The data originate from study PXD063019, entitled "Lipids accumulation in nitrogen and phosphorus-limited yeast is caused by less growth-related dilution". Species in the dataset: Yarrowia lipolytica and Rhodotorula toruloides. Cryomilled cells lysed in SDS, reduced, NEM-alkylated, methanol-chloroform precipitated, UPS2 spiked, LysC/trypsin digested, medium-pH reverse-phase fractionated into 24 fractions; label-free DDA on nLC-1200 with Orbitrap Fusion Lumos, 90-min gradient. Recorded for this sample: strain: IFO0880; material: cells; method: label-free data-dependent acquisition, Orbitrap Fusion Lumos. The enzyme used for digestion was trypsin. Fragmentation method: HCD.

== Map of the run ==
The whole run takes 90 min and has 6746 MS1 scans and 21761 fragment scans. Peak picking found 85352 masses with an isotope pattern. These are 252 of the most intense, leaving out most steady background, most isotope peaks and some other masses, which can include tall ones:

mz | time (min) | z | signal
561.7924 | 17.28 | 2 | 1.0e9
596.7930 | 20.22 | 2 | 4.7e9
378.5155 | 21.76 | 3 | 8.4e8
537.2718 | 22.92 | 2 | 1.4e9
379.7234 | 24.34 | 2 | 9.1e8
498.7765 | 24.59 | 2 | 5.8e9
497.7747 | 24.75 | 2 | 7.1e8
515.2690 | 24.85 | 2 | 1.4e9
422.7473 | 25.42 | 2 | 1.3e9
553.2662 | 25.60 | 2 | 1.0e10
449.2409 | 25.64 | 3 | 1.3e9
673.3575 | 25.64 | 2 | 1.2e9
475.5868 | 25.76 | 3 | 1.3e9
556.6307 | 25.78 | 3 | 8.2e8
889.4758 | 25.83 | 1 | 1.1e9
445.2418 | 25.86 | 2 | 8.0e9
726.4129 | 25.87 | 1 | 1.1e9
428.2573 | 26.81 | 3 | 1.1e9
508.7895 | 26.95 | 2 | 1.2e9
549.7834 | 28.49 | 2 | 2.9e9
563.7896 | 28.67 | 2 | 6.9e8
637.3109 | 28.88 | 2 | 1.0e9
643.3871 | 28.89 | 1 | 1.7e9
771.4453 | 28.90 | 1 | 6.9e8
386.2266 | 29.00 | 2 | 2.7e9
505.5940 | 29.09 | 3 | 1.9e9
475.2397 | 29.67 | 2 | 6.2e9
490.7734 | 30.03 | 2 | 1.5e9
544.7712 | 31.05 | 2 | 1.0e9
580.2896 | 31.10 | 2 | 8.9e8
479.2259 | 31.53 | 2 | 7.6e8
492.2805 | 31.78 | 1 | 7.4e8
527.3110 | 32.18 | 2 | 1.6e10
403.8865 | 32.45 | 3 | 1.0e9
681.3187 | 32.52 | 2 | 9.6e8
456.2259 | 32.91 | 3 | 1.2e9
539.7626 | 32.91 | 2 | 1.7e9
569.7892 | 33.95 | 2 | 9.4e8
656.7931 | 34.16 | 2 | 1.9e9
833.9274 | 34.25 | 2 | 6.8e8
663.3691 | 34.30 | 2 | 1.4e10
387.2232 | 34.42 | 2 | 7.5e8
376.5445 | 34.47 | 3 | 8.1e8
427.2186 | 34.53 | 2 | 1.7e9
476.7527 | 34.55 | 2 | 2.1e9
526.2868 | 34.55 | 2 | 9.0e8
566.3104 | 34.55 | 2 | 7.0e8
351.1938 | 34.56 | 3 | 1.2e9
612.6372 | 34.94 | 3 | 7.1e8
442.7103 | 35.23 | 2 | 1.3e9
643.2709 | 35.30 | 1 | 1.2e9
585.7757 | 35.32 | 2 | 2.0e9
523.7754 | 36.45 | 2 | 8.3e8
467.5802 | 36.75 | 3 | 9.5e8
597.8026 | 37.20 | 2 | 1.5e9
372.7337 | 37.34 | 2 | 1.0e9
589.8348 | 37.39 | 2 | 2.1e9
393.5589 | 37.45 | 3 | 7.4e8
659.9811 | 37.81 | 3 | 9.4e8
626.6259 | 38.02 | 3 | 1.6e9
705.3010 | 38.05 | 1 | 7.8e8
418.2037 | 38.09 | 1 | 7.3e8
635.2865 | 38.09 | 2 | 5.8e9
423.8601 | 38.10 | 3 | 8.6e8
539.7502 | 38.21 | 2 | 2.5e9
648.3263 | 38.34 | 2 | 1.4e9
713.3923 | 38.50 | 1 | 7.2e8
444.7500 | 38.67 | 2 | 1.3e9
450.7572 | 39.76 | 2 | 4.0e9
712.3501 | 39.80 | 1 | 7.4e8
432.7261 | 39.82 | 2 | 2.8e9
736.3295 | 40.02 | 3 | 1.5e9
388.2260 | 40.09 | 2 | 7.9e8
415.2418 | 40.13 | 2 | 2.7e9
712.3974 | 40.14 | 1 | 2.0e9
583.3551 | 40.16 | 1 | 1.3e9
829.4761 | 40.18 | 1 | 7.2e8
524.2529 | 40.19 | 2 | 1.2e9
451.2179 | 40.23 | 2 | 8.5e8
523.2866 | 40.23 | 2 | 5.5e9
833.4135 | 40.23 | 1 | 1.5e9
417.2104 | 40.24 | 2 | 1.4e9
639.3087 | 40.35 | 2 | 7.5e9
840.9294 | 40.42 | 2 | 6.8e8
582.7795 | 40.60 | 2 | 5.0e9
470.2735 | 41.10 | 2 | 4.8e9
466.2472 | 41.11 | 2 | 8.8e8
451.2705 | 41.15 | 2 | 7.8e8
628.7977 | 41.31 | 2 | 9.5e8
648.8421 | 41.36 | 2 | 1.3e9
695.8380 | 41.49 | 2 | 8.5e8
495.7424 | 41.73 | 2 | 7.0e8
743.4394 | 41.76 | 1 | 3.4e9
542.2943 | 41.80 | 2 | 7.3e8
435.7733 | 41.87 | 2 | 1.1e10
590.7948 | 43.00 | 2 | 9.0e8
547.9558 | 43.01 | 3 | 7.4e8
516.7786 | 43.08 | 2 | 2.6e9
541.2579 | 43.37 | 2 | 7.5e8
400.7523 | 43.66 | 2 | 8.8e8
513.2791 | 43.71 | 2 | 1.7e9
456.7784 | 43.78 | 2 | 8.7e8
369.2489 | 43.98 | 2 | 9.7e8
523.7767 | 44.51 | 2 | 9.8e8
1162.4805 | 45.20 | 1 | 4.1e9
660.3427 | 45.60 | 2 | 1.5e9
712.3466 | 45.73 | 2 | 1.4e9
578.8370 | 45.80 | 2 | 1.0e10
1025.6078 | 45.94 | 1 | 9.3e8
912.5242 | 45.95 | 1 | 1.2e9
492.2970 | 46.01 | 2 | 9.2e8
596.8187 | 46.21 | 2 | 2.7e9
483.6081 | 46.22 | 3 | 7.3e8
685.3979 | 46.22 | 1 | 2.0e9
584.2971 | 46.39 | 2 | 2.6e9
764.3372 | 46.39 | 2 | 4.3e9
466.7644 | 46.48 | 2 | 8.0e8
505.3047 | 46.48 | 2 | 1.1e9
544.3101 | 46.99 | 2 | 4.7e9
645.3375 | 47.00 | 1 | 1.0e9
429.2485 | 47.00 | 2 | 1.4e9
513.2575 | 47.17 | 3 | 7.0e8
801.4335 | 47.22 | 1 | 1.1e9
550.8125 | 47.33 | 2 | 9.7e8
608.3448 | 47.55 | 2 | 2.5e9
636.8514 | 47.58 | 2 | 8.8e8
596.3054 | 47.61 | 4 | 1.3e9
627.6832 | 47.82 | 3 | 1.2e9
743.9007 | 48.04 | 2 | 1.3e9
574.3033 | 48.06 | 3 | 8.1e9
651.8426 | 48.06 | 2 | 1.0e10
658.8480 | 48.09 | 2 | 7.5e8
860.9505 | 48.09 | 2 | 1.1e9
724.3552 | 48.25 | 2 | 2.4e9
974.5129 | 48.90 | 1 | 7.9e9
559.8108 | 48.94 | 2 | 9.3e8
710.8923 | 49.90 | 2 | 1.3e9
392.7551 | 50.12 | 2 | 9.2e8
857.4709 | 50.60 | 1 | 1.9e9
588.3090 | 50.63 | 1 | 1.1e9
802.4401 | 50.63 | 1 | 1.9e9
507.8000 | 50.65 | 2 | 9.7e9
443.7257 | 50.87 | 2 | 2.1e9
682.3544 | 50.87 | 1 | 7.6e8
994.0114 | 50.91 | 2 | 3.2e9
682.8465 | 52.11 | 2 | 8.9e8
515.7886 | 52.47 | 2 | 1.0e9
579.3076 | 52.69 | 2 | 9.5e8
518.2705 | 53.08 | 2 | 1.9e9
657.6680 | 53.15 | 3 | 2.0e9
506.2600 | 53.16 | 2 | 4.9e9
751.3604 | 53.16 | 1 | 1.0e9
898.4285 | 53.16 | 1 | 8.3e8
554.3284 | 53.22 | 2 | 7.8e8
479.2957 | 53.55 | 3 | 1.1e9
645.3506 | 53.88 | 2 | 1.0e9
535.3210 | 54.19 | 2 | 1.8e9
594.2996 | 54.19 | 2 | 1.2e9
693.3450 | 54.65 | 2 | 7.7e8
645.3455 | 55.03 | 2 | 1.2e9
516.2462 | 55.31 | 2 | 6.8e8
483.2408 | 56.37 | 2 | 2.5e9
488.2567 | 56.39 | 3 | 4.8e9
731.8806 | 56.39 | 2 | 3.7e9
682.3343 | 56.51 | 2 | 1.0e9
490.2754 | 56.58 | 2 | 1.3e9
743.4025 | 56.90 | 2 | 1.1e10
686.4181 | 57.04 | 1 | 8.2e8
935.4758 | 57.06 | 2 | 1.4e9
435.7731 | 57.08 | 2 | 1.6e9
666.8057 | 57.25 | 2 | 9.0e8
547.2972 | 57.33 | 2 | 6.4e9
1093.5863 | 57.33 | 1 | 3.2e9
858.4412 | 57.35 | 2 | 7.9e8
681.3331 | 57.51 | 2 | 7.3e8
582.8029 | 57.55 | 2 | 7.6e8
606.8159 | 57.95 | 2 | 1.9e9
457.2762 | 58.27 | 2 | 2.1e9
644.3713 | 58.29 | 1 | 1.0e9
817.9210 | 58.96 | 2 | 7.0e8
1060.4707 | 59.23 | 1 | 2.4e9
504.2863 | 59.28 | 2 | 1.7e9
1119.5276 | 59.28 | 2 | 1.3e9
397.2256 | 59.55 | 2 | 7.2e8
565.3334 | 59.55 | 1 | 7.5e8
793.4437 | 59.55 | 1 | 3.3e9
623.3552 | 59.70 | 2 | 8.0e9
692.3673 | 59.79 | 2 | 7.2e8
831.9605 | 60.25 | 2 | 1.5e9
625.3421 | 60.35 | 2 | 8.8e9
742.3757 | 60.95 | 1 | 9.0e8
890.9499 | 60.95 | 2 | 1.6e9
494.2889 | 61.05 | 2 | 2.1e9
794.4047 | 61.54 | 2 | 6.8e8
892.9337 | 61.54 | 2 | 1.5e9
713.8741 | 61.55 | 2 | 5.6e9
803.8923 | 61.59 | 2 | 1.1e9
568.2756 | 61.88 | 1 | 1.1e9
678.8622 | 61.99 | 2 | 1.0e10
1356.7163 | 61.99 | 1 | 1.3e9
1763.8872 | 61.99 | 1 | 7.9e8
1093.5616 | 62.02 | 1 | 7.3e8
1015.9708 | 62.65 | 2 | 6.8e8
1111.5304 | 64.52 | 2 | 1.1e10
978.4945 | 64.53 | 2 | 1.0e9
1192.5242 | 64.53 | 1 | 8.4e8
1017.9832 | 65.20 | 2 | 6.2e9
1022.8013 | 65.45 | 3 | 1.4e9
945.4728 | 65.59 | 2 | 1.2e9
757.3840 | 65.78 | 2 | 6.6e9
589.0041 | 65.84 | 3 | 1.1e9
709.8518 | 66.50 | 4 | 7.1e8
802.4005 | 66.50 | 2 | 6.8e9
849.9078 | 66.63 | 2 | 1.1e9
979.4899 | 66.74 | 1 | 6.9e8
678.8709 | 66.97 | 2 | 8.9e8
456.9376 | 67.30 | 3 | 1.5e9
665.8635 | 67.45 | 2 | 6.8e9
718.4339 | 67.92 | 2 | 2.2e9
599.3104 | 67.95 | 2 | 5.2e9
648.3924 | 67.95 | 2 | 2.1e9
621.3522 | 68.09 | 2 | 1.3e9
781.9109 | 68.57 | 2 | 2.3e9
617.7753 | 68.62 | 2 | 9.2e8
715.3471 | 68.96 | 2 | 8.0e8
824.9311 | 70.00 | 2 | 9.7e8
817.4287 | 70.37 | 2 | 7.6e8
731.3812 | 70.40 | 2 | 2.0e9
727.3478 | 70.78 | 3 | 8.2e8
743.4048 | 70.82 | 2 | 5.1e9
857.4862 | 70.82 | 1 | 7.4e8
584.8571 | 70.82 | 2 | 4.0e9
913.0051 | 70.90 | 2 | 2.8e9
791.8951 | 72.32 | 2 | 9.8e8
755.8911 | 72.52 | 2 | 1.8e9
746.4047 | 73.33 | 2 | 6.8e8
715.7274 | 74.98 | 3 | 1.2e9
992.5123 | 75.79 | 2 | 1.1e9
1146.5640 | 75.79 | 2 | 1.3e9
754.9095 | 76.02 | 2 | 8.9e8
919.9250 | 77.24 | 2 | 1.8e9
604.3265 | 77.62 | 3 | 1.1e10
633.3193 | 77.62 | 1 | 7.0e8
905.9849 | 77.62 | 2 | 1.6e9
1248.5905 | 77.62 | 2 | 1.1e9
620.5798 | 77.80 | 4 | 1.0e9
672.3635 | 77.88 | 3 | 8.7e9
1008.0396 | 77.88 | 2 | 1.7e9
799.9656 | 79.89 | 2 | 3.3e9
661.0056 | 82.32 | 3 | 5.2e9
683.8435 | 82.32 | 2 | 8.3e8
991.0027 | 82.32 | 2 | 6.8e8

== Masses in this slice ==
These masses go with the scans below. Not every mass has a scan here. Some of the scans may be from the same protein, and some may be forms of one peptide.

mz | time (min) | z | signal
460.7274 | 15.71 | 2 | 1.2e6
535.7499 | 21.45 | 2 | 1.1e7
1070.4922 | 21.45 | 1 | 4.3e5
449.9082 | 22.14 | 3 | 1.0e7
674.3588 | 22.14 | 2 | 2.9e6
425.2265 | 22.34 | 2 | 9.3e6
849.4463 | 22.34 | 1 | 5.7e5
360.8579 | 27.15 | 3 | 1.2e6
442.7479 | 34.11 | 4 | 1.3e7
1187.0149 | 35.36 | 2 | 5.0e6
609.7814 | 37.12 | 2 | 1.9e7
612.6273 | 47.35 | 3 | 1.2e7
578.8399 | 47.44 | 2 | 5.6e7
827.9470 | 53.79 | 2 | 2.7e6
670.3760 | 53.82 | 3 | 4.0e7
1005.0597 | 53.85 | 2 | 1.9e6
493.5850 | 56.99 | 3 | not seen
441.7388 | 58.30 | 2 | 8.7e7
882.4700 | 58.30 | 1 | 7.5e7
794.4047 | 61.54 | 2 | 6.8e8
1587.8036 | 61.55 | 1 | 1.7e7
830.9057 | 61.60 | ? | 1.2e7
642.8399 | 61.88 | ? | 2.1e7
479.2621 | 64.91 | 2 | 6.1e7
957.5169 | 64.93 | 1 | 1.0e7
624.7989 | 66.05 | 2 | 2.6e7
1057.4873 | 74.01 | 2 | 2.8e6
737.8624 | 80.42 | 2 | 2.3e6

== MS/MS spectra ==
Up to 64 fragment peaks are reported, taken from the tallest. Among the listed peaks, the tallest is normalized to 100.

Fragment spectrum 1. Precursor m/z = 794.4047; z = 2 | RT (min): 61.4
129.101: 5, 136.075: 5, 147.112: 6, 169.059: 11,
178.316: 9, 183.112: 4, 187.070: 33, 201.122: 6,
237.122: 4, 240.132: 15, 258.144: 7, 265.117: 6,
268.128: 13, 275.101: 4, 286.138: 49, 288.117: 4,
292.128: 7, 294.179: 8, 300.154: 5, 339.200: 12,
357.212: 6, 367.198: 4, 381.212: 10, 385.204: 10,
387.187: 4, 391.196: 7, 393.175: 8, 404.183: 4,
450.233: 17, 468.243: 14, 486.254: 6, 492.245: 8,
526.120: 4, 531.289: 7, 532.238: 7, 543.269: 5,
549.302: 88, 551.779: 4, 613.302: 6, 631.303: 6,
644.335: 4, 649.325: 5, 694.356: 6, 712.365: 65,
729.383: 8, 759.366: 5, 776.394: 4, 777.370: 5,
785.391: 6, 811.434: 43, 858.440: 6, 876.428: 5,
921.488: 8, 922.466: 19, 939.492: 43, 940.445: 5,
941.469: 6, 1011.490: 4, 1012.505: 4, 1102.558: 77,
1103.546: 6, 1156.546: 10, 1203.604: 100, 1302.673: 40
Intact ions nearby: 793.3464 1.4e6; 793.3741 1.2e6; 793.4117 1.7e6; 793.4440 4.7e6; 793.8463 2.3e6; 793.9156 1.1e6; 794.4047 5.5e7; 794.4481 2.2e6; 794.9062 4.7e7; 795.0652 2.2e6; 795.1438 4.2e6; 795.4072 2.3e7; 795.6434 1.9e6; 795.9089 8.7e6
Explained peaks: {"y1 +K": 147.112, "y2 +F": 294.179, "y3 +S": 381.212, "y5 +PA": 549.302, "y6 +Y": 712.365, "y7 +V": 811.434, "y8 +Q": 939.492, "y9 +Y": 1102.558, "y9^2": 551.779, "y10 +T": 1203.604, "y11 +V": 1302.673, "b2 +EG": 187.070, "b3 +V": 286.138, "b4 +V": 385.204, "b5 +T": 486.254, "b6 +Y": 649.325, "b7 +Q": 777.370, "y1-H2O": 129.101, "y5-H2O": 531.289, "y6-H2O": 694.356, "y8-H2O": 921.488, "y8-NH3": 922.466, "y9-NH3^2": 543.269, "b2-H2O": 169.059, "b3-H2O": 268.128, "b4-H2O": 367.198, "b5-H2O": 468.243, "b6-H2O": 631.303, "b7-H2O": 759.366, "b8-H2O": 858.440, "a3": 258.144, "a4": 357.212, "p-H2O^2": 785.391, "int(VT-H2O)": 183.112, "int(VT)": 201.122, "int(TY-CO)": 237.122, "int(TY)": 265.117, "int(YQ)": 292.128, "int(YQV)": 391.196, "int(TYQ)": 393.175, "int(VTYQ)": 492.245, "imm Y": 136.075}
Best candidate: EGVVTYQVYPASFK (0.99)
Source protein: Glycoside hydrolase superfamily (AAT19DRAFT_9135, A0A2T0AJ65)

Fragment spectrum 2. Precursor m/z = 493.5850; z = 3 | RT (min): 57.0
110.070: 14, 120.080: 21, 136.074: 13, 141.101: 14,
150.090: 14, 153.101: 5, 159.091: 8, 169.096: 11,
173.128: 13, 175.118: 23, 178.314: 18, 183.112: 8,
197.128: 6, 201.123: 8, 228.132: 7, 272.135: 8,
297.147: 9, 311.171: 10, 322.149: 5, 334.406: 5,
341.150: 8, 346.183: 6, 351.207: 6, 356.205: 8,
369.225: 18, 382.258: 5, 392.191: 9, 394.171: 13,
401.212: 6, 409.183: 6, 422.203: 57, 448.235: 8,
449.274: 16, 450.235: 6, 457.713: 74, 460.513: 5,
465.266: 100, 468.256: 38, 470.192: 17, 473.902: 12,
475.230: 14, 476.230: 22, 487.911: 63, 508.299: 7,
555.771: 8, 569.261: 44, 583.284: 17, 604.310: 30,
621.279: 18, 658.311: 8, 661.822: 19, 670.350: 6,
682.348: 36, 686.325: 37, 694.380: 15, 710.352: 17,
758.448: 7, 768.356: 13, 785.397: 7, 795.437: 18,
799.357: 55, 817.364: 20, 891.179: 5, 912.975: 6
Explained peaks: {"y1 +R": 175.118, "y3 +PP": 369.225, "y5^2 +WR": 356.205, "y8^2 +WYF": 604.310, "y9^2 +D": 661.822, "b2 +RD": 272.135, "b4 +WY": 621.279, "b5 +F": 768.356, "b7^2 +WR": 555.771, "y4-NH3": 508.299, "y5-NH3": 694.380, "p-NH3^3": 487.911, "imm F": 120.080, "imm Y": 136.074, "imm W": 159.091}
Best candidate: RDWYFWRPPR (0.99)
Source protein: Glycoside hydrolase superfamily (AAT19DRAFT_9135, A0A2T0AJ65)

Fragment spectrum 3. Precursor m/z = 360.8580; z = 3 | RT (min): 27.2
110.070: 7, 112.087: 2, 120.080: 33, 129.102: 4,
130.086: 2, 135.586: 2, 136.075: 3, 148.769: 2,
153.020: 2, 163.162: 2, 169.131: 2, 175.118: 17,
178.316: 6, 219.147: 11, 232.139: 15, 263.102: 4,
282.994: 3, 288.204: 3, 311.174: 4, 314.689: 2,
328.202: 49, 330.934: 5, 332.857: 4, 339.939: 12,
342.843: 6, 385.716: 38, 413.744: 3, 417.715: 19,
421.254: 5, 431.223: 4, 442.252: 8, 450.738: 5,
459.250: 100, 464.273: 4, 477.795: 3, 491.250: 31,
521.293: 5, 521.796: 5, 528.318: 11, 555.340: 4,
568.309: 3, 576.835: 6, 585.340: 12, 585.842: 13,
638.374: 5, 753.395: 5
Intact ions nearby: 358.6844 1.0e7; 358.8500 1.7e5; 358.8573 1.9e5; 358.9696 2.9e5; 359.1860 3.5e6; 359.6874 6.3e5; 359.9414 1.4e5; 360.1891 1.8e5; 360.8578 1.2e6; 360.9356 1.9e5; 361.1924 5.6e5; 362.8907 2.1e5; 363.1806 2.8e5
Explained peaks: -
Best candidate: unknown

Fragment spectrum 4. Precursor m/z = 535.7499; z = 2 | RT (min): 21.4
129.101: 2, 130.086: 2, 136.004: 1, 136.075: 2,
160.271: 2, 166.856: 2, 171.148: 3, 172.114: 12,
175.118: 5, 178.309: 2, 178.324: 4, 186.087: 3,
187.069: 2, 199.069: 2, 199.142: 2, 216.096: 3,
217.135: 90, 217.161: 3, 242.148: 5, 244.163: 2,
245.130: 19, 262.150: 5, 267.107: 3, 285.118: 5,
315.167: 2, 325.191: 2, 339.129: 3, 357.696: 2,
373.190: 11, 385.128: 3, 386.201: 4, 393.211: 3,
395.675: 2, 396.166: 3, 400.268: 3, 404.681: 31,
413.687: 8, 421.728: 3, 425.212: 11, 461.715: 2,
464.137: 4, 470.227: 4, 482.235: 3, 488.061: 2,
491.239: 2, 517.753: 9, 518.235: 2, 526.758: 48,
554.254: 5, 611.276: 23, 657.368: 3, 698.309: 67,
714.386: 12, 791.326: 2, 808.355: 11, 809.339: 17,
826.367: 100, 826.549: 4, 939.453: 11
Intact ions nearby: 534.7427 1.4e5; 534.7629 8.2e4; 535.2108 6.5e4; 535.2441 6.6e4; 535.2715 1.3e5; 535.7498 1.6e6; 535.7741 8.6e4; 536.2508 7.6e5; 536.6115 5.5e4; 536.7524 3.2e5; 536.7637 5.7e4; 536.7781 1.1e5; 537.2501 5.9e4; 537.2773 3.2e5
Explained peaks: {"y1 +R": 175.118, "y2 +S": 262.150, "y3 +Y": 425.212, "y4 +E": 554.254, "y5 +G": 611.276, "y6 +S": 698.309, "y7 +Q": 826.367, "y7^2": 413.687, "y8 +I": 939.453, "y8^2": 470.227, "b2 +MI": 245.130, "b3 +Q": 373.190, "b7": 809.339, "y7-H2O": 808.355, "y7-H2O^2": 404.681, "y8-NH3^2": 461.715, "a2": 217.135, "int(GE)": 187.069, "int(QS)": 216.096, "int(IQ)": 242.148, "int(IQSG)": 386.201, "imm Y": 136.075}
Best candidate: MIQSGEYSR (0.99)
Source protein: Transcription and mRNA export factor SUS1 (SUS1, A0A511K779)

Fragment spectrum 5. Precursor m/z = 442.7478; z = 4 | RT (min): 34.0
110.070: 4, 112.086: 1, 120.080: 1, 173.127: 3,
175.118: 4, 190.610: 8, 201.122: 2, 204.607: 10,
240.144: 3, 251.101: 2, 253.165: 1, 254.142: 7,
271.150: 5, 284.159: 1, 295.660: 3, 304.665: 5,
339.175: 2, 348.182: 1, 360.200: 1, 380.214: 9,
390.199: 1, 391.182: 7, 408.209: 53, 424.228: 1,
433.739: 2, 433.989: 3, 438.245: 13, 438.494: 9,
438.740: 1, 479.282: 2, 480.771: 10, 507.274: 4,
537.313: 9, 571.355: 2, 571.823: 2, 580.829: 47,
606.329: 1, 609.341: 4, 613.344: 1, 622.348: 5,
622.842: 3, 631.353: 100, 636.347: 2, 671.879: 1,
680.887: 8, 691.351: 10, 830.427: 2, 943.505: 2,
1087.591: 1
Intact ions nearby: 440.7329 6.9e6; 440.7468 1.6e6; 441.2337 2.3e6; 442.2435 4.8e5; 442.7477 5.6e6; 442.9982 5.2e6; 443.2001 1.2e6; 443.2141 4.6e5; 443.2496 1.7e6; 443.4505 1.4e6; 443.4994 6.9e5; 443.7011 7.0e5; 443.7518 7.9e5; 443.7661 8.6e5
Explained peaks: {"y1 +R": 175.118, "y3 +AN": 360.200, "y6 +PSF": 691.351, "y7^2 +R": 424.228, "y8^2 +I": 480.771, "y9^2 +I": 537.313, "y10^2 +S": 580.829, "y12^2 +VT": 680.887, "b2 +RN": 271.150, "b3 +H": 408.209, "b3^2": 204.607, "b4 +V": 507.274, "b4^2": 254.142, "b5^2 +T": 304.665, "b6^2 +S": 348.182, "b11^2": 631.353, "y7-NH3": 830.427, "y8-NH3": 943.505, "y10-H2O^2": 571.823, "y12-H2O^2": 671.879, "b3-H2O": 390.199, "b3-NH3": 391.182, "b5-H2O^2": 295.660, "b6-H2O^2": 339.175, "b11-H2O^2": 622.348, "b11-NH3^2": 622.842, "a3": 380.214, "a4": 479.282, "p-H2O^4": 438.245, "p-NH3^4": 438.494, "int(VT-CO)": 173.127, "int(VT)": 201.122, "imm H": 110.070, "imm R-NH3": 112.086, "imm F": 120.080, "p-NH3^4 13C": 438.740}
Best candidate: RNHVTSIIRPSFANR (0.99)
Source protein: DNA-directed RNA polymerase subunit beta (RHTO0S_14e01024g, A0A061BJQ2)

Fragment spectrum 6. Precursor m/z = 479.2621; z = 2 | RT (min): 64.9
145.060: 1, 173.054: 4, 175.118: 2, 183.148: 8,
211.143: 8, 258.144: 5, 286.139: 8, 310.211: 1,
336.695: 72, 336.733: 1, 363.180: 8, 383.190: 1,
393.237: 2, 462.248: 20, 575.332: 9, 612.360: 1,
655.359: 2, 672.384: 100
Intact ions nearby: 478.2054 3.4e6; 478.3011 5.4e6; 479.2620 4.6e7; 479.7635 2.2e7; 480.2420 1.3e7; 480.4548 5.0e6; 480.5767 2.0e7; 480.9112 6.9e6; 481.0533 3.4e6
Explained peaks: {"y1 +R": 175.118, "y3 +GM": 363.180, "y4 +V": 462.248, "y5 +L": 575.332, "y6 +P": 672.384, "y6^2": 336.695, "y7^2 +L": 393.237, "b2 +DG": 173.054, "b3 +L": 286.139, "b4 +P": 383.190, "y6-NH3": 655.359, "a2": 145.060, "a3": 258.144, "int(LP-CO)": 183.148, "int(LP)": 211.143, "int(PLV)": 310.211}
Best candidate: DGLPLVGMR (0.99)
Source protein: DNA-directed RNA polymerase subunit beta (RHTO0S_14e01024g, A0A061BJQ2)

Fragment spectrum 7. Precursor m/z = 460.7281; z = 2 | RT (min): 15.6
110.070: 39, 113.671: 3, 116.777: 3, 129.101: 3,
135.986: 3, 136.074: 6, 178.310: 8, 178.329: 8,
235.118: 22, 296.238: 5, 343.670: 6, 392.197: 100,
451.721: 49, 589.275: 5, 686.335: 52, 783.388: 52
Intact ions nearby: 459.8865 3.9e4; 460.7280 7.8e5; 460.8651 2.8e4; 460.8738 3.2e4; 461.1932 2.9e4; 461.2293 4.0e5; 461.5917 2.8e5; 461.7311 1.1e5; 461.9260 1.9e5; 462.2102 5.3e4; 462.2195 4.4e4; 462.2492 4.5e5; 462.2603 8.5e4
Explained peaks: {"y4": 589.275, "y5 +P": 686.335, "y5^2": 343.670, "y6 +P": 783.388, "y6^2": 392.197, "b2 +HP": 235.118, "p-H2O^2": 451.721, "imm H": 110.070}
Best candidate: HPPNNWR (0.70)
Source protein: Glycoside hydrolase superfamily (AAT19DRAFT_9135, A0A2T0AJ65), if the peptide is right

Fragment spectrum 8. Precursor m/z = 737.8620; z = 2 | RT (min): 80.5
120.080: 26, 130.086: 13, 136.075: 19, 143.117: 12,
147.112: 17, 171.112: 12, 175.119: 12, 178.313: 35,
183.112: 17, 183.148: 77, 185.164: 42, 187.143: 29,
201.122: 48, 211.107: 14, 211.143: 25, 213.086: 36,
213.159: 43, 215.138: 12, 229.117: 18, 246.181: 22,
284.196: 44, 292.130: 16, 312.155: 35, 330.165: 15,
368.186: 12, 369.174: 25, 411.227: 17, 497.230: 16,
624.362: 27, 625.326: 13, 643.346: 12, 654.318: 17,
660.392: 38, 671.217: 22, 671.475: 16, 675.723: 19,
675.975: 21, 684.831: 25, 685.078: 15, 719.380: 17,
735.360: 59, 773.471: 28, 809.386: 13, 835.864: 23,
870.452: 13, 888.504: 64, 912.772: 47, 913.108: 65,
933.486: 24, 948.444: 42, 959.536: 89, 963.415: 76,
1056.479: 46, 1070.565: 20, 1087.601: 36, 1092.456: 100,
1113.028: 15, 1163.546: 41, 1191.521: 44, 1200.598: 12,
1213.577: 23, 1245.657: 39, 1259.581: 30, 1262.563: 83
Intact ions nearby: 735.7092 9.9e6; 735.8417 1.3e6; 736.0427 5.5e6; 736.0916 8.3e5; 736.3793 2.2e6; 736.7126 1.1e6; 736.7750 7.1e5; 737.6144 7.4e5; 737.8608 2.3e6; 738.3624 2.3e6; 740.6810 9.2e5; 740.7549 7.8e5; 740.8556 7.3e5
Explained peaks: {"y1 +R": 175.119, "y6": 735.360, "y6^2": 368.186, "y7 +C[+125.0477]": 963.415, "y8 +E": 1092.456, "y9 +V": 1191.521, "y10 +A": 1262.563, "b2 +VL": 213.159, "b3 +A": 284.196, "a2": 185.164, "imm F": 120.080}
Best candidate: VLAVEC[+125.0477]PFANMR (0.95)
Source protein: BY PROTMAP: gi|472584121|gb|EMS21727.1| protein of Uncharacterized protein family, YAP/Alf4/glomulin [Rhodosporidium toruloides NP11] gi|647394555|emb|CDR35786.1| RHTO0S01e07074g1_1 [Rhodosporidium... (FGENESH: predicted gene_10.50, A0A0K3CKZ1)

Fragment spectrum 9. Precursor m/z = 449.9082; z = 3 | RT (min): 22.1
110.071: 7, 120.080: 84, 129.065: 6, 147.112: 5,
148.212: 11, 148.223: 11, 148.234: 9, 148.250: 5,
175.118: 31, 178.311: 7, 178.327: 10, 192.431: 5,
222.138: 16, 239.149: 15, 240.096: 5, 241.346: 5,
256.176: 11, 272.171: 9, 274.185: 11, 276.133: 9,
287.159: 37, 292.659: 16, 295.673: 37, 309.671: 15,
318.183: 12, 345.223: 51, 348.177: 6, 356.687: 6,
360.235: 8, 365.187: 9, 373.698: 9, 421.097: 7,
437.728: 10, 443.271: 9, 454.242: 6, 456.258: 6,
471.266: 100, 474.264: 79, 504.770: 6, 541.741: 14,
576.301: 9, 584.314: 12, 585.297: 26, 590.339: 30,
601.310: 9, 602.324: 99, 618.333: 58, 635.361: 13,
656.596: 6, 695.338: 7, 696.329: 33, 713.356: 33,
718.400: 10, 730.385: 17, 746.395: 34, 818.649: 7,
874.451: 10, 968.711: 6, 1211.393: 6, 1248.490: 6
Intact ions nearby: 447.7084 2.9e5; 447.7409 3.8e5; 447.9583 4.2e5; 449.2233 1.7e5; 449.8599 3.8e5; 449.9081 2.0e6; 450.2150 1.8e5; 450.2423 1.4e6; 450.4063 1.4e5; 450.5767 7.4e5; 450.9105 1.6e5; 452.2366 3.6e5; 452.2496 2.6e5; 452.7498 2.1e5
Explained peaks: {"y1 +R": 175.118, "y2 +V": 274.185, "y3 +A": 345.223, "y4 +E": 474.264, "y5 +Q": 602.324, "y6 +Q": 730.385, "b2 +VR": 256.176, "b4 +SQ": 471.266, "b5 +F": 618.333, "b5^2": 309.671, "b6 +Q": 746.395, "b6^2": 373.698, "b7 +Q": 874.451, "b7^2": 437.728, "y4-H2O": 456.258, "y5-H2O": 584.314, "y5-NH3": 585.297, "y5-H2O^2": 292.659, "y6-NH3": 713.356, "y6-H2O^2": 356.687, "b2-NH3": 239.149, "b2-NH3^2": 120.080, "b4-NH3": 454.242, "b5-NH3": 601.310, "b6-NH3^2": 365.187, "a4": 443.271, "a5": 590.339, "a6": 718.400, "int(QF)": 276.133}
Best candidate: VRSQFQQEAVR (0.99)
Source protein: DNA-directed RNA polymerase II (FGENESH: predicted gene_18.107, A0A0K3CST6)

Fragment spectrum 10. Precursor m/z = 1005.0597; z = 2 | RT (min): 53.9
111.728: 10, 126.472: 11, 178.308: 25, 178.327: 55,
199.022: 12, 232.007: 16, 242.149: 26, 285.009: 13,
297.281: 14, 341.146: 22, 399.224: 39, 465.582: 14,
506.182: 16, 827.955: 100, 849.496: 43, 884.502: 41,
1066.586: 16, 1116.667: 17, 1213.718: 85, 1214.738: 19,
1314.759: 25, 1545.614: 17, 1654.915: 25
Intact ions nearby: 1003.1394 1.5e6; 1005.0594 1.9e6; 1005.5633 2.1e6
Explained peaks: {"y8": 849.496, "y11 +PAV": 1116.667, "y12 +P": 1213.718, "y13 +T": 1314.759, "y17": 1654.915, "y17^2": 827.955, "y18^2 +L": 884.502, "b2 +LQ": 242.149, "int(PGAD)": 341.146}
Best candidate: LQLPGADTPPAVPSRPAPPK (0.90)
Source protein: mitogen-activated protein kinase kinase (RHTO0S_05e05292g, A0A061B0S2)

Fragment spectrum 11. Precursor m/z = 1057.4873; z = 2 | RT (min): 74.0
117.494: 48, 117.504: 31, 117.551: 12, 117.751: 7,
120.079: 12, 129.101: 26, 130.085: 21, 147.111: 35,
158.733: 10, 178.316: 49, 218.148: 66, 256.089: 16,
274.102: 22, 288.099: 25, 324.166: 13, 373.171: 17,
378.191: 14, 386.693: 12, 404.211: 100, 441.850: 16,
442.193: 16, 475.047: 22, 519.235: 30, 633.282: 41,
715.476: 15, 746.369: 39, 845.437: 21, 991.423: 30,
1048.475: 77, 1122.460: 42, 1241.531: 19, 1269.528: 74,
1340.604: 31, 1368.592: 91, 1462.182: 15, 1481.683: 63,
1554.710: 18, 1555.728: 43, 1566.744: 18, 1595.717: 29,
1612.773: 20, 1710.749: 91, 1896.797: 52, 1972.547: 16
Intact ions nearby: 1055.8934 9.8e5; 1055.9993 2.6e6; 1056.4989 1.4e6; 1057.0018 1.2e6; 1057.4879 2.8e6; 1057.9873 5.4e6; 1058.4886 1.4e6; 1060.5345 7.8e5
Explained peaks: {"y1 +K": 147.111, "y2 +A": 218.148, "y4 +GE": 404.211, "y5 +D": 519.235, "y6 +N": 633.282, "y7 +L": 746.369, "y8 +V": 845.437, "b2 +[+42.0106]-MN": 288.099, "b8": 991.423, "b9 +M": 1122.460, "b10 +F": 1269.528, "b11 +V": 1368.592, "b12 +L": 1481.683, "b13 +N": 1595.717, "b14 +D": 1710.749, "b16 +GE": 1896.797, "y1-H2O": 129.101, "y1-NH3": 130.085, "y13-NH3": 1554.710, "a10": 1241.531, "a11": 1340.604, "p-H2O^2": 1048.475, "imm F": 120.079}
Best candidate: [+42.0106]-MNAPSRYEMFVLNDGEAK (0.98)
Source protein: DNA-directed RNA polymerase II (FGENESH: predicted gene_18.107, A0A0K3CST6)

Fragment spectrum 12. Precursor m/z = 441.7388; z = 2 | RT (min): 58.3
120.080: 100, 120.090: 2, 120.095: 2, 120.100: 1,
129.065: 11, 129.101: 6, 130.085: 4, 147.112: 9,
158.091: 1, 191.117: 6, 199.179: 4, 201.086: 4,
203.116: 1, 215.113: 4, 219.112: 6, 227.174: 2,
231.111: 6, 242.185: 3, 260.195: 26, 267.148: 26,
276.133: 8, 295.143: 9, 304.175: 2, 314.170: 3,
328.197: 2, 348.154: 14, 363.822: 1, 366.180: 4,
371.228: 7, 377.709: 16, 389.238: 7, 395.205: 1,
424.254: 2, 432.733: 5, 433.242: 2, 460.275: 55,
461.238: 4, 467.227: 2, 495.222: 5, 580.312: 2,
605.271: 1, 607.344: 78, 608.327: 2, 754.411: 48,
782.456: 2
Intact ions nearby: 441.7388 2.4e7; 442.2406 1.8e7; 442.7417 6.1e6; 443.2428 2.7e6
Explained peaks: {"y1 +K": 147.112, "y2 +L": 260.195, "y3 +E": 389.238, "y4 +A": 460.275, "y5 +F": 607.344, "y5^2": 304.175, "y6 +F": 754.411, "y6^2": 377.709, "b2 +GA": 129.065, "b3 +F": 276.133, "y1-H2O": 129.101, "y1-NH3": 130.085, "y2-H2O": 242.185, "y3-H2O": 371.228, "b6-H2O": 605.271, "p-H2O^2": 432.733, "int(AF-CO)": 191.117, "int(AE)": 201.086, "int(AF)": 219.112, "int(FF-CO)": 267.148, "int(FF)": 295.143, "int(AEL)": 314.170, "int(FAE)": 348.154, "int(AFF)": 366.180, "int(FAEL)": 461.238, "int(FFAE)": 495.222, "imm F": 120.080}
Best candidate: GAFFAELK (0.99)
Source protein: DNA-directed RNA polymerase subunit beta (RHTO0S_14e01024g, A0A061BJQ2)

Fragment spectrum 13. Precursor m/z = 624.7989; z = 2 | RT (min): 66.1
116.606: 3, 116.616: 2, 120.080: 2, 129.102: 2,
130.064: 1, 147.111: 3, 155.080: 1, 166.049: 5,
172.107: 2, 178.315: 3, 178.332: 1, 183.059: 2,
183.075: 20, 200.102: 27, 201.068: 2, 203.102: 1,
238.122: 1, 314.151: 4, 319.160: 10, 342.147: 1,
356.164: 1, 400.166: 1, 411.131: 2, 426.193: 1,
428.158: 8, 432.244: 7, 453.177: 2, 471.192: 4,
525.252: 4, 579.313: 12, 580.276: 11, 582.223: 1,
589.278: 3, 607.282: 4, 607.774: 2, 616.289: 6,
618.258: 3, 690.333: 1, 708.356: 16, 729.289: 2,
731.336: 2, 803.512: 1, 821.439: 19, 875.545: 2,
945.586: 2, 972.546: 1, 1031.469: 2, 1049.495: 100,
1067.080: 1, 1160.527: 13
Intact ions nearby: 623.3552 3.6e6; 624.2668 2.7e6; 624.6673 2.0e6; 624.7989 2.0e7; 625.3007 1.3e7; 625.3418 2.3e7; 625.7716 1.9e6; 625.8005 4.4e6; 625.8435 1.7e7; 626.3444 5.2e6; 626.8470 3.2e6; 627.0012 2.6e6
Explained peaks: {"y1 +K": 147.111, "y3 +GD": 319.160, "y4 +L": 432.244, "y5 +F": 579.313, "y6 +E": 708.356, "y7 +L": 821.439, "y8 +C[+125.0477]": 1049.495, "y8^2": 525.252, "y9^2 +Q": 589.278, "b2 +AQ": 200.102, "b3 +C[+125.0477]": 428.158, "y1-H2O": 129.102, "y9-NH3": 1160.527, "y9-H2O^2": 580.276, "b2-NH3": 183.075, "b3-NH3": 411.131, "a2": 172.107, "a3": 400.166, "p-NH3^2": 616.289, "int(C[+125.0477]L-CO)": 314.151, "int(C[+125.0477]L)": 342.147, "int(C[+125.0477]LE-H2O)": 453.177, "int(C[+125.0477]LE)": 471.192, "int(C[+125.0477]LEF)": 618.258, "imm F": 120.080}
Best candidate: AQC[+125.0477]LEFLGDK (0.99)
Source protein: DNA-directed RNA polymerase subunit beta (RHTO0S_14e01024g, A0A061BJQ2)

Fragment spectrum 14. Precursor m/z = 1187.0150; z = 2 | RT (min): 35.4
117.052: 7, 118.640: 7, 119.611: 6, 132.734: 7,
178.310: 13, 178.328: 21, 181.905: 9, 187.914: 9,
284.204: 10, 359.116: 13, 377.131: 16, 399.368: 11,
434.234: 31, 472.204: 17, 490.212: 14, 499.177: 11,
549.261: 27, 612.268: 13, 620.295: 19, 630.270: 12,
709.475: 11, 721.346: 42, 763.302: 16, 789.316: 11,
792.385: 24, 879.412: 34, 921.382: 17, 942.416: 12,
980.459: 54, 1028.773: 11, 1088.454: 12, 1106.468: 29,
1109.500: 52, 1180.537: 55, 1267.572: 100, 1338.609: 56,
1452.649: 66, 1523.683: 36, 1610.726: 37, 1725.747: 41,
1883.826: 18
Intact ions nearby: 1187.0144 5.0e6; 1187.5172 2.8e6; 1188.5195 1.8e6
Explained peaks: {"y4": 434.234, "y5 +D": 549.261, "y6 +A": 620.295, "y7 +T": 721.346, "y8 +A": 792.385, "y9 +S": 879.412, "y10 +T": 980.459, "y11 +E": 1109.500, "y12 +A": 1180.537, "y13 +S": 1267.572, "y14 +A": 1338.609, "y15 +N": 1452.649, "y16 +A": 1523.683, "y17 +S": 1610.726, "y18 +D": 1725.747, "y20 +SA": 1883.826, "y20^2": 942.416, "b4": 377.131, "b5 +L": 490.212, "b8 +SAD": 763.302, "b10 +SA": 921.382, "b12 +NA": 1106.468, "b4-H2O": 359.116, "b5-H2O": 472.204, "b7-H2O": 630.270, "b12-H2O": 1088.454}
Best candidate: SSDSLSADSANASAETSATADSTAR (0.99)
Source protein: Proteophosphoglycan ppg4 (FGENESH: predicted gene_6.415, A0A0K3CGD1)

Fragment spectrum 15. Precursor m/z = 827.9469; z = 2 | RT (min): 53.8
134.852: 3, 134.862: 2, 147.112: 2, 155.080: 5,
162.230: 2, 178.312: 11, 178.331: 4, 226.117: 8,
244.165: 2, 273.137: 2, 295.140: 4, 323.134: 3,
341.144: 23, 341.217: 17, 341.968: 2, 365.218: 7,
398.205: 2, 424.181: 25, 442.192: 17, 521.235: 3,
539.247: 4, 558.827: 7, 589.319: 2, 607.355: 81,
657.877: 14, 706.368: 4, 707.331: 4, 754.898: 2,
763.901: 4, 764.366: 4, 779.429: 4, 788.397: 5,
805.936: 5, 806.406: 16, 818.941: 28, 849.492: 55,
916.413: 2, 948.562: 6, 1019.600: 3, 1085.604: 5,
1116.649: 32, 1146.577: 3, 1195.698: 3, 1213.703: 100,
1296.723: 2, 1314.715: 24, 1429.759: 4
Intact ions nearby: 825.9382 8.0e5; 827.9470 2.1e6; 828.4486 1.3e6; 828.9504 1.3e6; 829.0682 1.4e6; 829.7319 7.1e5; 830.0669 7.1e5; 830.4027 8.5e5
Relative to scan 10, this peptide measures about 354.23 Da lighter. Recurring here: that scan's y8, y11 and y12.
Explained peaks: {"y1 +K": 147.112, "y2 +P": 244.165, "y3 +P": 341.217, "y8": 849.492, "y9 +V": 948.562, "y10 +A": 1019.600, "y11 +P": 1116.649, "y11^2": 558.827, "y12 +P": 1213.703, "y12^2": 607.355, "y13^2 +T": 657.877, "y14 +D": 1429.759, "y16^2 +GA": 779.429, "b2 +PG": 155.080, "b3 +A": 226.117, "b4 +D": 341.144, "b5 +T": 442.192, "b6 +P": 539.247, "b8 +PA": 707.331, "b9 +V": 806.406, "b12 +PSR": 1146.577, "b15^2 +PAP": 706.368, "b16^2 +P": 754.898, "y12-H2O": 1195.698, "y13-H2O": 1296.723, "b4-H2O": 323.134, "b5-H2O": 424.181, "b6-H2O": 521.235, "b9-H2O": 788.397, "p-H2O^2": 818.941, "int(PPAV)": 365.218}
Best candidate: PGADTPPAVPSRPAPPK (0.99)
Source protein: mitogen-activated protein kinase kinase (RHTO0S_05e05292g, A0A061B0S2)

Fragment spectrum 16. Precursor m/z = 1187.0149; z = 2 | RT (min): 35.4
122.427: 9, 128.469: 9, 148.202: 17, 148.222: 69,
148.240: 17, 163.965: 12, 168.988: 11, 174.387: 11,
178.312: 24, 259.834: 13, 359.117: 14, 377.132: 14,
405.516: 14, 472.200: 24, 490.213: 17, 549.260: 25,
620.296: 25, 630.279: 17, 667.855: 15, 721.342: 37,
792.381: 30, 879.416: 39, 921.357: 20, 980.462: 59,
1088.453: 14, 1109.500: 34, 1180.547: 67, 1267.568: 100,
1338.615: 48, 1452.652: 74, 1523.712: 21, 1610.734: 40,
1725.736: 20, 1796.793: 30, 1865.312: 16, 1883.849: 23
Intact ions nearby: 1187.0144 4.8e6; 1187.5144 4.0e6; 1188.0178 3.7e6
Same precursor as scan 14 and at about the same time. Recurring here: scan 14's y12, y13, y14, y15, y16, y17, y18 and y20.
Explained peaks: {"y5": 549.260, "y6 +A": 620.296, "y7 +T": 721.342, "y8 +A": 792.381, "y9 +S": 879.416, "y10 +T": 980.462, "y11 +E": 1109.500, "y12 +A": 1180.547, "y13 +S": 1267.568, "y14 +A": 1338.615, "y15 +N": 1452.652, "y16 +A": 1523.712, "y17 +S": 1610.734, "y18 +D": 1725.736, "y19 +A": 1796.793, "y20 +S": 1883.849, "b4": 377.132, "b5 +L": 490.213, "b4-H2O": 359.117, "b5-H2O": 472.200, "b7-H2O": 630.279, "b12-H2O": 1088.453}
Best candidate: SSDSLSADSANASAETSATADSTAR (0.99)
Source protein: Proteophosphoglycan ppg4 (FGENESH: predicted gene_6.415, A0A0K3CGD1)

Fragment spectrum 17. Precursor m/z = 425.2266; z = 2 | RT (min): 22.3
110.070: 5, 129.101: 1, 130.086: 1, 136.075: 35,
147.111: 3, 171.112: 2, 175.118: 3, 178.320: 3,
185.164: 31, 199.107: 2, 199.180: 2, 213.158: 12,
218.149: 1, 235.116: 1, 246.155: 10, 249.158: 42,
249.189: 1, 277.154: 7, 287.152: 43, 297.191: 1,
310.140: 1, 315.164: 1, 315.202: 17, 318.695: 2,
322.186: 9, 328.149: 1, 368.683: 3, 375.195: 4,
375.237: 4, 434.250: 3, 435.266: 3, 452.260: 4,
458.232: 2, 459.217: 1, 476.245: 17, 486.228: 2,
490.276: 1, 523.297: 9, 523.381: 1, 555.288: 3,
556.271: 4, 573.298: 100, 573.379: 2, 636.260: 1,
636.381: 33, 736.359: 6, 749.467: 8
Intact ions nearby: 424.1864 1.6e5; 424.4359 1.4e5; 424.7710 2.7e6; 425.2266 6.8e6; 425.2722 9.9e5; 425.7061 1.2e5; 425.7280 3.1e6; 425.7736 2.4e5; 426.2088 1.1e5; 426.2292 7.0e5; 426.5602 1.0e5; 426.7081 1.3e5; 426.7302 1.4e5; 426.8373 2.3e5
Explained peaks: {"y1 +R": 175.118, "y2 +A": 246.155, "y3 +E": 375.195, "y4 +T": 476.245, "y5 +P": 573.298, "y5^2": 287.152, "y6 +Y": 736.359, "y6^2": 368.683, "b2 +IY": 277.154, "y4-H2O": 458.232, "y4-NH3": 459.217, "y5-H2O": 555.288, "y5-NH3": 556.271, "a2": 249.158, "int(PT-CO)": 171.112, "int(PT)": 199.107, "int(PTE-H2O)": 310.140, "int(PTE)": 328.149, "imm Y": 136.075}
Best candidate: IYPTEAR (0.98)
Source protein: DNA-directed RNA polymerase subunit beta (RHTO0S_14e01024g, A0A061BJQ2)
Probably co-isolated: VLLAHPAK, 2+, precursor 424.77. Ions: y1 147.111, b2 213.158, y2 218.149, y3 315.202, y4 452.260, y5 523.297, y6 636.381, y7 749.467

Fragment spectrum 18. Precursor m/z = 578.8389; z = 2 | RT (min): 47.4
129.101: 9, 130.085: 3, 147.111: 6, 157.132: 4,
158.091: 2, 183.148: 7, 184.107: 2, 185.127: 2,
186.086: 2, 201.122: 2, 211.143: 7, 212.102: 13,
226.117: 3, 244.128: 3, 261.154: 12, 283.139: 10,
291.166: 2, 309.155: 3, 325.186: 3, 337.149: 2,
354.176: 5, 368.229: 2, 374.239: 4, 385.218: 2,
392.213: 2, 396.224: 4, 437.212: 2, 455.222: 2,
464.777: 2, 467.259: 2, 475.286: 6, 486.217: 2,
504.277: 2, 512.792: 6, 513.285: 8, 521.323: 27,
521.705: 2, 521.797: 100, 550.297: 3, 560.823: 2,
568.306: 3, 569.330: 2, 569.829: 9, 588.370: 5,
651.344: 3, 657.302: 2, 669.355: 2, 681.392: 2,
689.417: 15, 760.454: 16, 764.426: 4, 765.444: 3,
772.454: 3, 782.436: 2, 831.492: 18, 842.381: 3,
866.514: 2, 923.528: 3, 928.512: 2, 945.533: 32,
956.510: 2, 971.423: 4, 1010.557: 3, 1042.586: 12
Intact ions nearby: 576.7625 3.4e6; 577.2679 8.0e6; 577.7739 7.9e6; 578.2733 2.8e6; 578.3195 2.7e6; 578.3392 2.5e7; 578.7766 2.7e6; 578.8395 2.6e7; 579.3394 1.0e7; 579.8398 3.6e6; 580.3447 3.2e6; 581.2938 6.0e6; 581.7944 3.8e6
Explained peaks: {"y1 +K": 147.111, "y2 +N": 261.154, "y3 +I": 374.239, "y4 +T": 475.286, "y5 +L": 588.370, "y6 +T": 689.417, "y7 +A": 760.454, "y8 +A": 831.492, "y9 +N": 945.533, "y10 +P": 1042.586, "y10^2": 521.797, "b2 +IP": 211.143, "b3 +N": 325.186, "b4 +A": 396.224, "b5 +A": 467.259, "b6 +T": 568.306, "b7 +L": 681.392, "b8 +T": 782.436, "y1-H2O": 129.101, "y1-NH3": 130.085, "y2-NH3": 244.128, "y9-NH3": 928.512, "y10-H2O^2": 512.792, "y10-NH3^2": 513.285, "b6-H2O": 550.297, "b8-H2O": 764.426, "a2": 183.148, "a4": 368.229, "p-H2O^2": 569.330, "p-NH3^2": 569.829, "int(NA-CO)": 158.091, "int(PN-CO)": 184.107, "int(NA)": 186.086, "int(PN)": 212.102, "int(PNA)": 283.139, "int(PNAA)": 354.176, "int(PNAAT)": 455.222}
Best candidate: IPNAATLTINK picked at isotope +1 (0.99)
Source protein: DNA-directed RNA polymerase II (FGENESH: predicted gene_18.107, A0A0K3CST6)

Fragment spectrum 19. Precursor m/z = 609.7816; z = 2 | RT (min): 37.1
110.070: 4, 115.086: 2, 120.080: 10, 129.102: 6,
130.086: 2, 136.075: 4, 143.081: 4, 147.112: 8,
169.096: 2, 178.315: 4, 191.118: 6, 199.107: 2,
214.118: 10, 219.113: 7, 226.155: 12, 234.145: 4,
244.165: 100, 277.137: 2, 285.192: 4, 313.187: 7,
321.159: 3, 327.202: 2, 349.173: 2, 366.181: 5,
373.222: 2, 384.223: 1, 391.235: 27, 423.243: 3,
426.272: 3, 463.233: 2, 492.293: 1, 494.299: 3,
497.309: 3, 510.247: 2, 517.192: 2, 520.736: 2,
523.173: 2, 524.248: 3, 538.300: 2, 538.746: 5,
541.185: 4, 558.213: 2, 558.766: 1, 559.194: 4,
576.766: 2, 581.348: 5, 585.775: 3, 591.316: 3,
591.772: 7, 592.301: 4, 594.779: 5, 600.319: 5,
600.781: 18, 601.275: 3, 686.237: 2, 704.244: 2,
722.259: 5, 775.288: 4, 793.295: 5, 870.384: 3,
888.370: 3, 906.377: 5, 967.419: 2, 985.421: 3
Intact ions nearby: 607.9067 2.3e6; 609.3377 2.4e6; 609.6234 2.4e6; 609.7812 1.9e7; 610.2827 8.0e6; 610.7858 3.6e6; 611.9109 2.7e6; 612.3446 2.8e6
Explained peaks: -
Best candidate: no confident match

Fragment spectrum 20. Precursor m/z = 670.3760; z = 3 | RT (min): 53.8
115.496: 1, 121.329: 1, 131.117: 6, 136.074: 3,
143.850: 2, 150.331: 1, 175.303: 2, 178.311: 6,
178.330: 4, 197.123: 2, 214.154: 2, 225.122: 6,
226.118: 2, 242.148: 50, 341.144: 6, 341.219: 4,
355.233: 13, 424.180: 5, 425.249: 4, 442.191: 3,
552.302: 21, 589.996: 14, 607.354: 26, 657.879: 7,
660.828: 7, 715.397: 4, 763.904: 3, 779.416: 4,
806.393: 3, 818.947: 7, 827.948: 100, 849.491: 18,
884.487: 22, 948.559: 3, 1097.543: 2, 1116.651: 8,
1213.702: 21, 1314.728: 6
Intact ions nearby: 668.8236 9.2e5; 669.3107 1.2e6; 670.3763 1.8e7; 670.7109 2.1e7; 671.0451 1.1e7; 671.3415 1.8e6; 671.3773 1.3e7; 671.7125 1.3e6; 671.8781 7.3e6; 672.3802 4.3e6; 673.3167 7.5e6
Same neutral mass as scan 10, at another charge and at about the same time. Shared peaks include that scan's b2, y8, y11, y12, y17^2 and y18^2.
Explained peaks: {"y3 +PPK": 341.219, "y8": 849.491, "y8^2": 425.249, "y9 +V": 948.559, "y11 +PA": 1116.651, "y12 +P": 1213.702, "y12^2": 607.354, "y13^2 +T": 657.879, "y14^2 +D": 715.397, "y16^2 +GA": 779.416, "y17^2 +P": 827.948, "y17^3": 552.302, "y18^2 +L": 884.487, "y18^3": 589.996, "b2 +LQ": 242.148, "b3 +L": 355.233, "y17-H2O^2": 818.947, "b2-NH3": 225.122, "a2": 214.154, "int(PGA)": 226.118, "int(PGAD)": 341.144, "int(PGADT)": 442.191}
Best candidate: LQLPGADTPPAVPSRPAPPK (0.99)
Source protein: mitogen-activated protein kinase kinase (RHTO0S_05e05292g, A0A061B0S2)

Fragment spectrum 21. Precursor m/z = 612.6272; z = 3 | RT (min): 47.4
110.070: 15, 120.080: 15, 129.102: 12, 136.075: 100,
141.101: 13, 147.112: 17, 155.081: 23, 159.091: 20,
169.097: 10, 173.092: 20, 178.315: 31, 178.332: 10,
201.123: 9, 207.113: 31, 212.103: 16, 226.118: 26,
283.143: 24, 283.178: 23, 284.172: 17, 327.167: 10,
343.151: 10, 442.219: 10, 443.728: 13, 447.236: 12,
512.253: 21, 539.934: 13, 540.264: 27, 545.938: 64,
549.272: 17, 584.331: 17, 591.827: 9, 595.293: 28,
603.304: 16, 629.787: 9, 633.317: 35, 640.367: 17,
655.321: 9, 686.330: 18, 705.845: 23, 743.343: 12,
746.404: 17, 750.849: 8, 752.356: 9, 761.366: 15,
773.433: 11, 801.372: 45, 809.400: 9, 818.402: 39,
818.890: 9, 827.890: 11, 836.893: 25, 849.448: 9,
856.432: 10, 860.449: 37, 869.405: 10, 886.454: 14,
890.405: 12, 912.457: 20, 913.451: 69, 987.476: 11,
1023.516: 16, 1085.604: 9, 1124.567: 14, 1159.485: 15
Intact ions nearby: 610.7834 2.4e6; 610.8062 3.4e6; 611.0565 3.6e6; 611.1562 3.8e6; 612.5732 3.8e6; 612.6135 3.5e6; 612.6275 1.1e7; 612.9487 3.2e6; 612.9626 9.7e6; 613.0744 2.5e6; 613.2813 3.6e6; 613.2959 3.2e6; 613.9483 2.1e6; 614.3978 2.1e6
Explained peaks: {"y1 +K": 147.112, "y2 +H": 284.172, "y3 +Y": 447.236, "y4 +W": 633.317, "y5 +L": 746.404, "y6 +N": 860.449, "y7 +Y": 1023.516, "y7^2": 512.253, "y8 +T": 1124.567, "y10^2 +GQ": 655.321, "y11^2 +T": 705.845, "y13^2 +PQ": 818.402, "y13^3": 545.938, "y1-H2O": 129.102, "y12-NH3^2": 761.366, "y13-H2O^2": 809.400, "a2": 173.092, "int(PQT)": 327.167, "imm H": 110.070, "imm Y": 136.075, "imm W": 159.091}
Best candidate: EAPQTGQTYNLWYHK (0.99)
Source protein: Pre-mRNA-splicing factor CWC2 (Rt10032_c02g1001, A0A511KC57)

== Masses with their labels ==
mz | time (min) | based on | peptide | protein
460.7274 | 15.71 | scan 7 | HPPNNWR (uncertain) | Glycoside hydrolase superfamily (A0A2T0AJ65), if the peptide is right
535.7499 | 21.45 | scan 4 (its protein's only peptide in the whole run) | MIQSGEYSR | SUS1 (rests on one peptide)
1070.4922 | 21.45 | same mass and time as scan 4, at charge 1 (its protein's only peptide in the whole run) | MIQSGEYSR | SUS1 (rests on one peptide)
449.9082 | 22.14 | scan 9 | VRSQFQQEAVR | DNA-directed RNA polymerase II (A0A0K3CST6)
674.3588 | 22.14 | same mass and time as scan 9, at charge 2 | VRSQFQQEAVR | DNA-directed RNA polymerase II (A0A0K3CST6)
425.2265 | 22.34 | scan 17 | IYPTEAR | DNA-directed RNA polymerase subunit beta (A0A061BJQ2)
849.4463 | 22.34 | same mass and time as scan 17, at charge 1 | IYPTEAR | DNA-directed RNA polymerase subunit beta (A0A061BJQ2)
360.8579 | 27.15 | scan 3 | unassigned | -
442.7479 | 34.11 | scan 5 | RNHVTSIIRPSFANR | DNA-directed RNA polymerase subunit beta (A0A061BJQ2)
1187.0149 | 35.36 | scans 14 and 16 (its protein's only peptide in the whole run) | SSDSLSADSANASAETSATADSTAR | Proteophosphoglycan ppg4 (A0A0K3CGD1) (rests on one peptide)
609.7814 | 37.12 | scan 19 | unassigned | -
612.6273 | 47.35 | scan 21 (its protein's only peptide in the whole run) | EAPQTGQTYNLWYHK | Pre-mRNA-splicing factor CWC2 (A0A511KC57) (rests on one peptide)
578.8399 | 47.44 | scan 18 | IPNAATLTINK picked at isotope +1 | DNA-directed RNA polymerase II (A0A0K3CST6)
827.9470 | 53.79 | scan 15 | PGADTPPAVPSRPAPPK | mitogen-activated protein kinase kinase (A0A061B0S2)
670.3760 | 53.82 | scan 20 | LQLPGADTPPAVPSRPAPPK | mitogen-activated protein kinase kinase (A0A061B0S2)
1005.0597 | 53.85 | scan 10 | LQLPGADTPPAVPSRPAPPK | mitogen-activated protein kinase kinase (A0A061B0S2)
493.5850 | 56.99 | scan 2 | RDWYFWRPPR | Glycoside hydrolase superfamily (A0A2T0AJ65)
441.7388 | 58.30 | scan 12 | GAFFAELK | DNA-directed RNA polymerase subunit beta (A0A061BJQ2)
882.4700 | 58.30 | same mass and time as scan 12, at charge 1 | GAFFAELK | DNA-directed RNA polymerase subunit beta (A0A061BJQ2)
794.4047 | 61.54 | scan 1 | EGVVTYQVYPASFK | Glycoside hydrolase superfamily (A0A2T0AJ65)
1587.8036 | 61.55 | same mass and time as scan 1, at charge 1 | EGVVTYQVYPASFK | Glycoside hydrolase superfamily (A0A2T0AJ65)
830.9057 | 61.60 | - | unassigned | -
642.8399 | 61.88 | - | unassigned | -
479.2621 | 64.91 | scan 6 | DGLPLVGMR | DNA-directed RNA polymerase subunit beta (A0A061BJQ2)
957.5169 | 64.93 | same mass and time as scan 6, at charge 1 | DGLPLVGMR | DNA-directed RNA polymerase subunit beta (A0A061BJQ2)
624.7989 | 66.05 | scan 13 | AQC[+125.0477]LEFLGDK | DNA-directed RNA polymerase subunit beta (A0A061BJQ2)
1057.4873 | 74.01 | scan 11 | [+42.0106]-MNAPSRYEMFVLNDGEAK | DNA-directed RNA polymerase II (A0A0K3CST6)
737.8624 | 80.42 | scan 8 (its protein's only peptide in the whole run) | VLAVEC[+125.0477]PFANMR | BY PROTMAP: gi|472584121|gb|EMS21727.1| protein of Uncharacterized protein family, YAP/Alf4/glomulin [Rhodosporidium toruloides NP11] gi|647394555|emb|CDR35786.1| RHTO0S01e07074g1_1 [Rhodosporidium... (A0A0K3CKZ1) (rests on one peptide)

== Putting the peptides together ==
- Scans 1 and 2: 2 peptides of Glycoside hydrolase superfamily (AAT19DRAFT_9135, A0A2T0AJ65). These scans cover residues 17-30 and 133-142 of its 589 residues. Scan 7 may belong here too.
- Scans 5, 6, 12, 13 and 17: 5 peptides of DNA-directed RNA polymerase subunit beta (RHTO0S_14e01024g, A0A061BJQ2). These scans cover residues 140-146, 229-243, 340-349, 521-528 and 861-869 of its 1235 residues.
- Scans 9, 11 and 18: 3 peptides of DNA-directed RNA polymerase II (FGENESH: predicted gene_18.107, A0A0K3CST6). These scans cover residues 1-18, 27-37 and 101-111 of its 130 residues.
- Scans 10, 15 and 20: 2 peptides of mitogen-activated protein kinase kinase (RHTO0S_05e05292g, A0A061B0S2). These scans cover residues 19-38 of its 543 residues.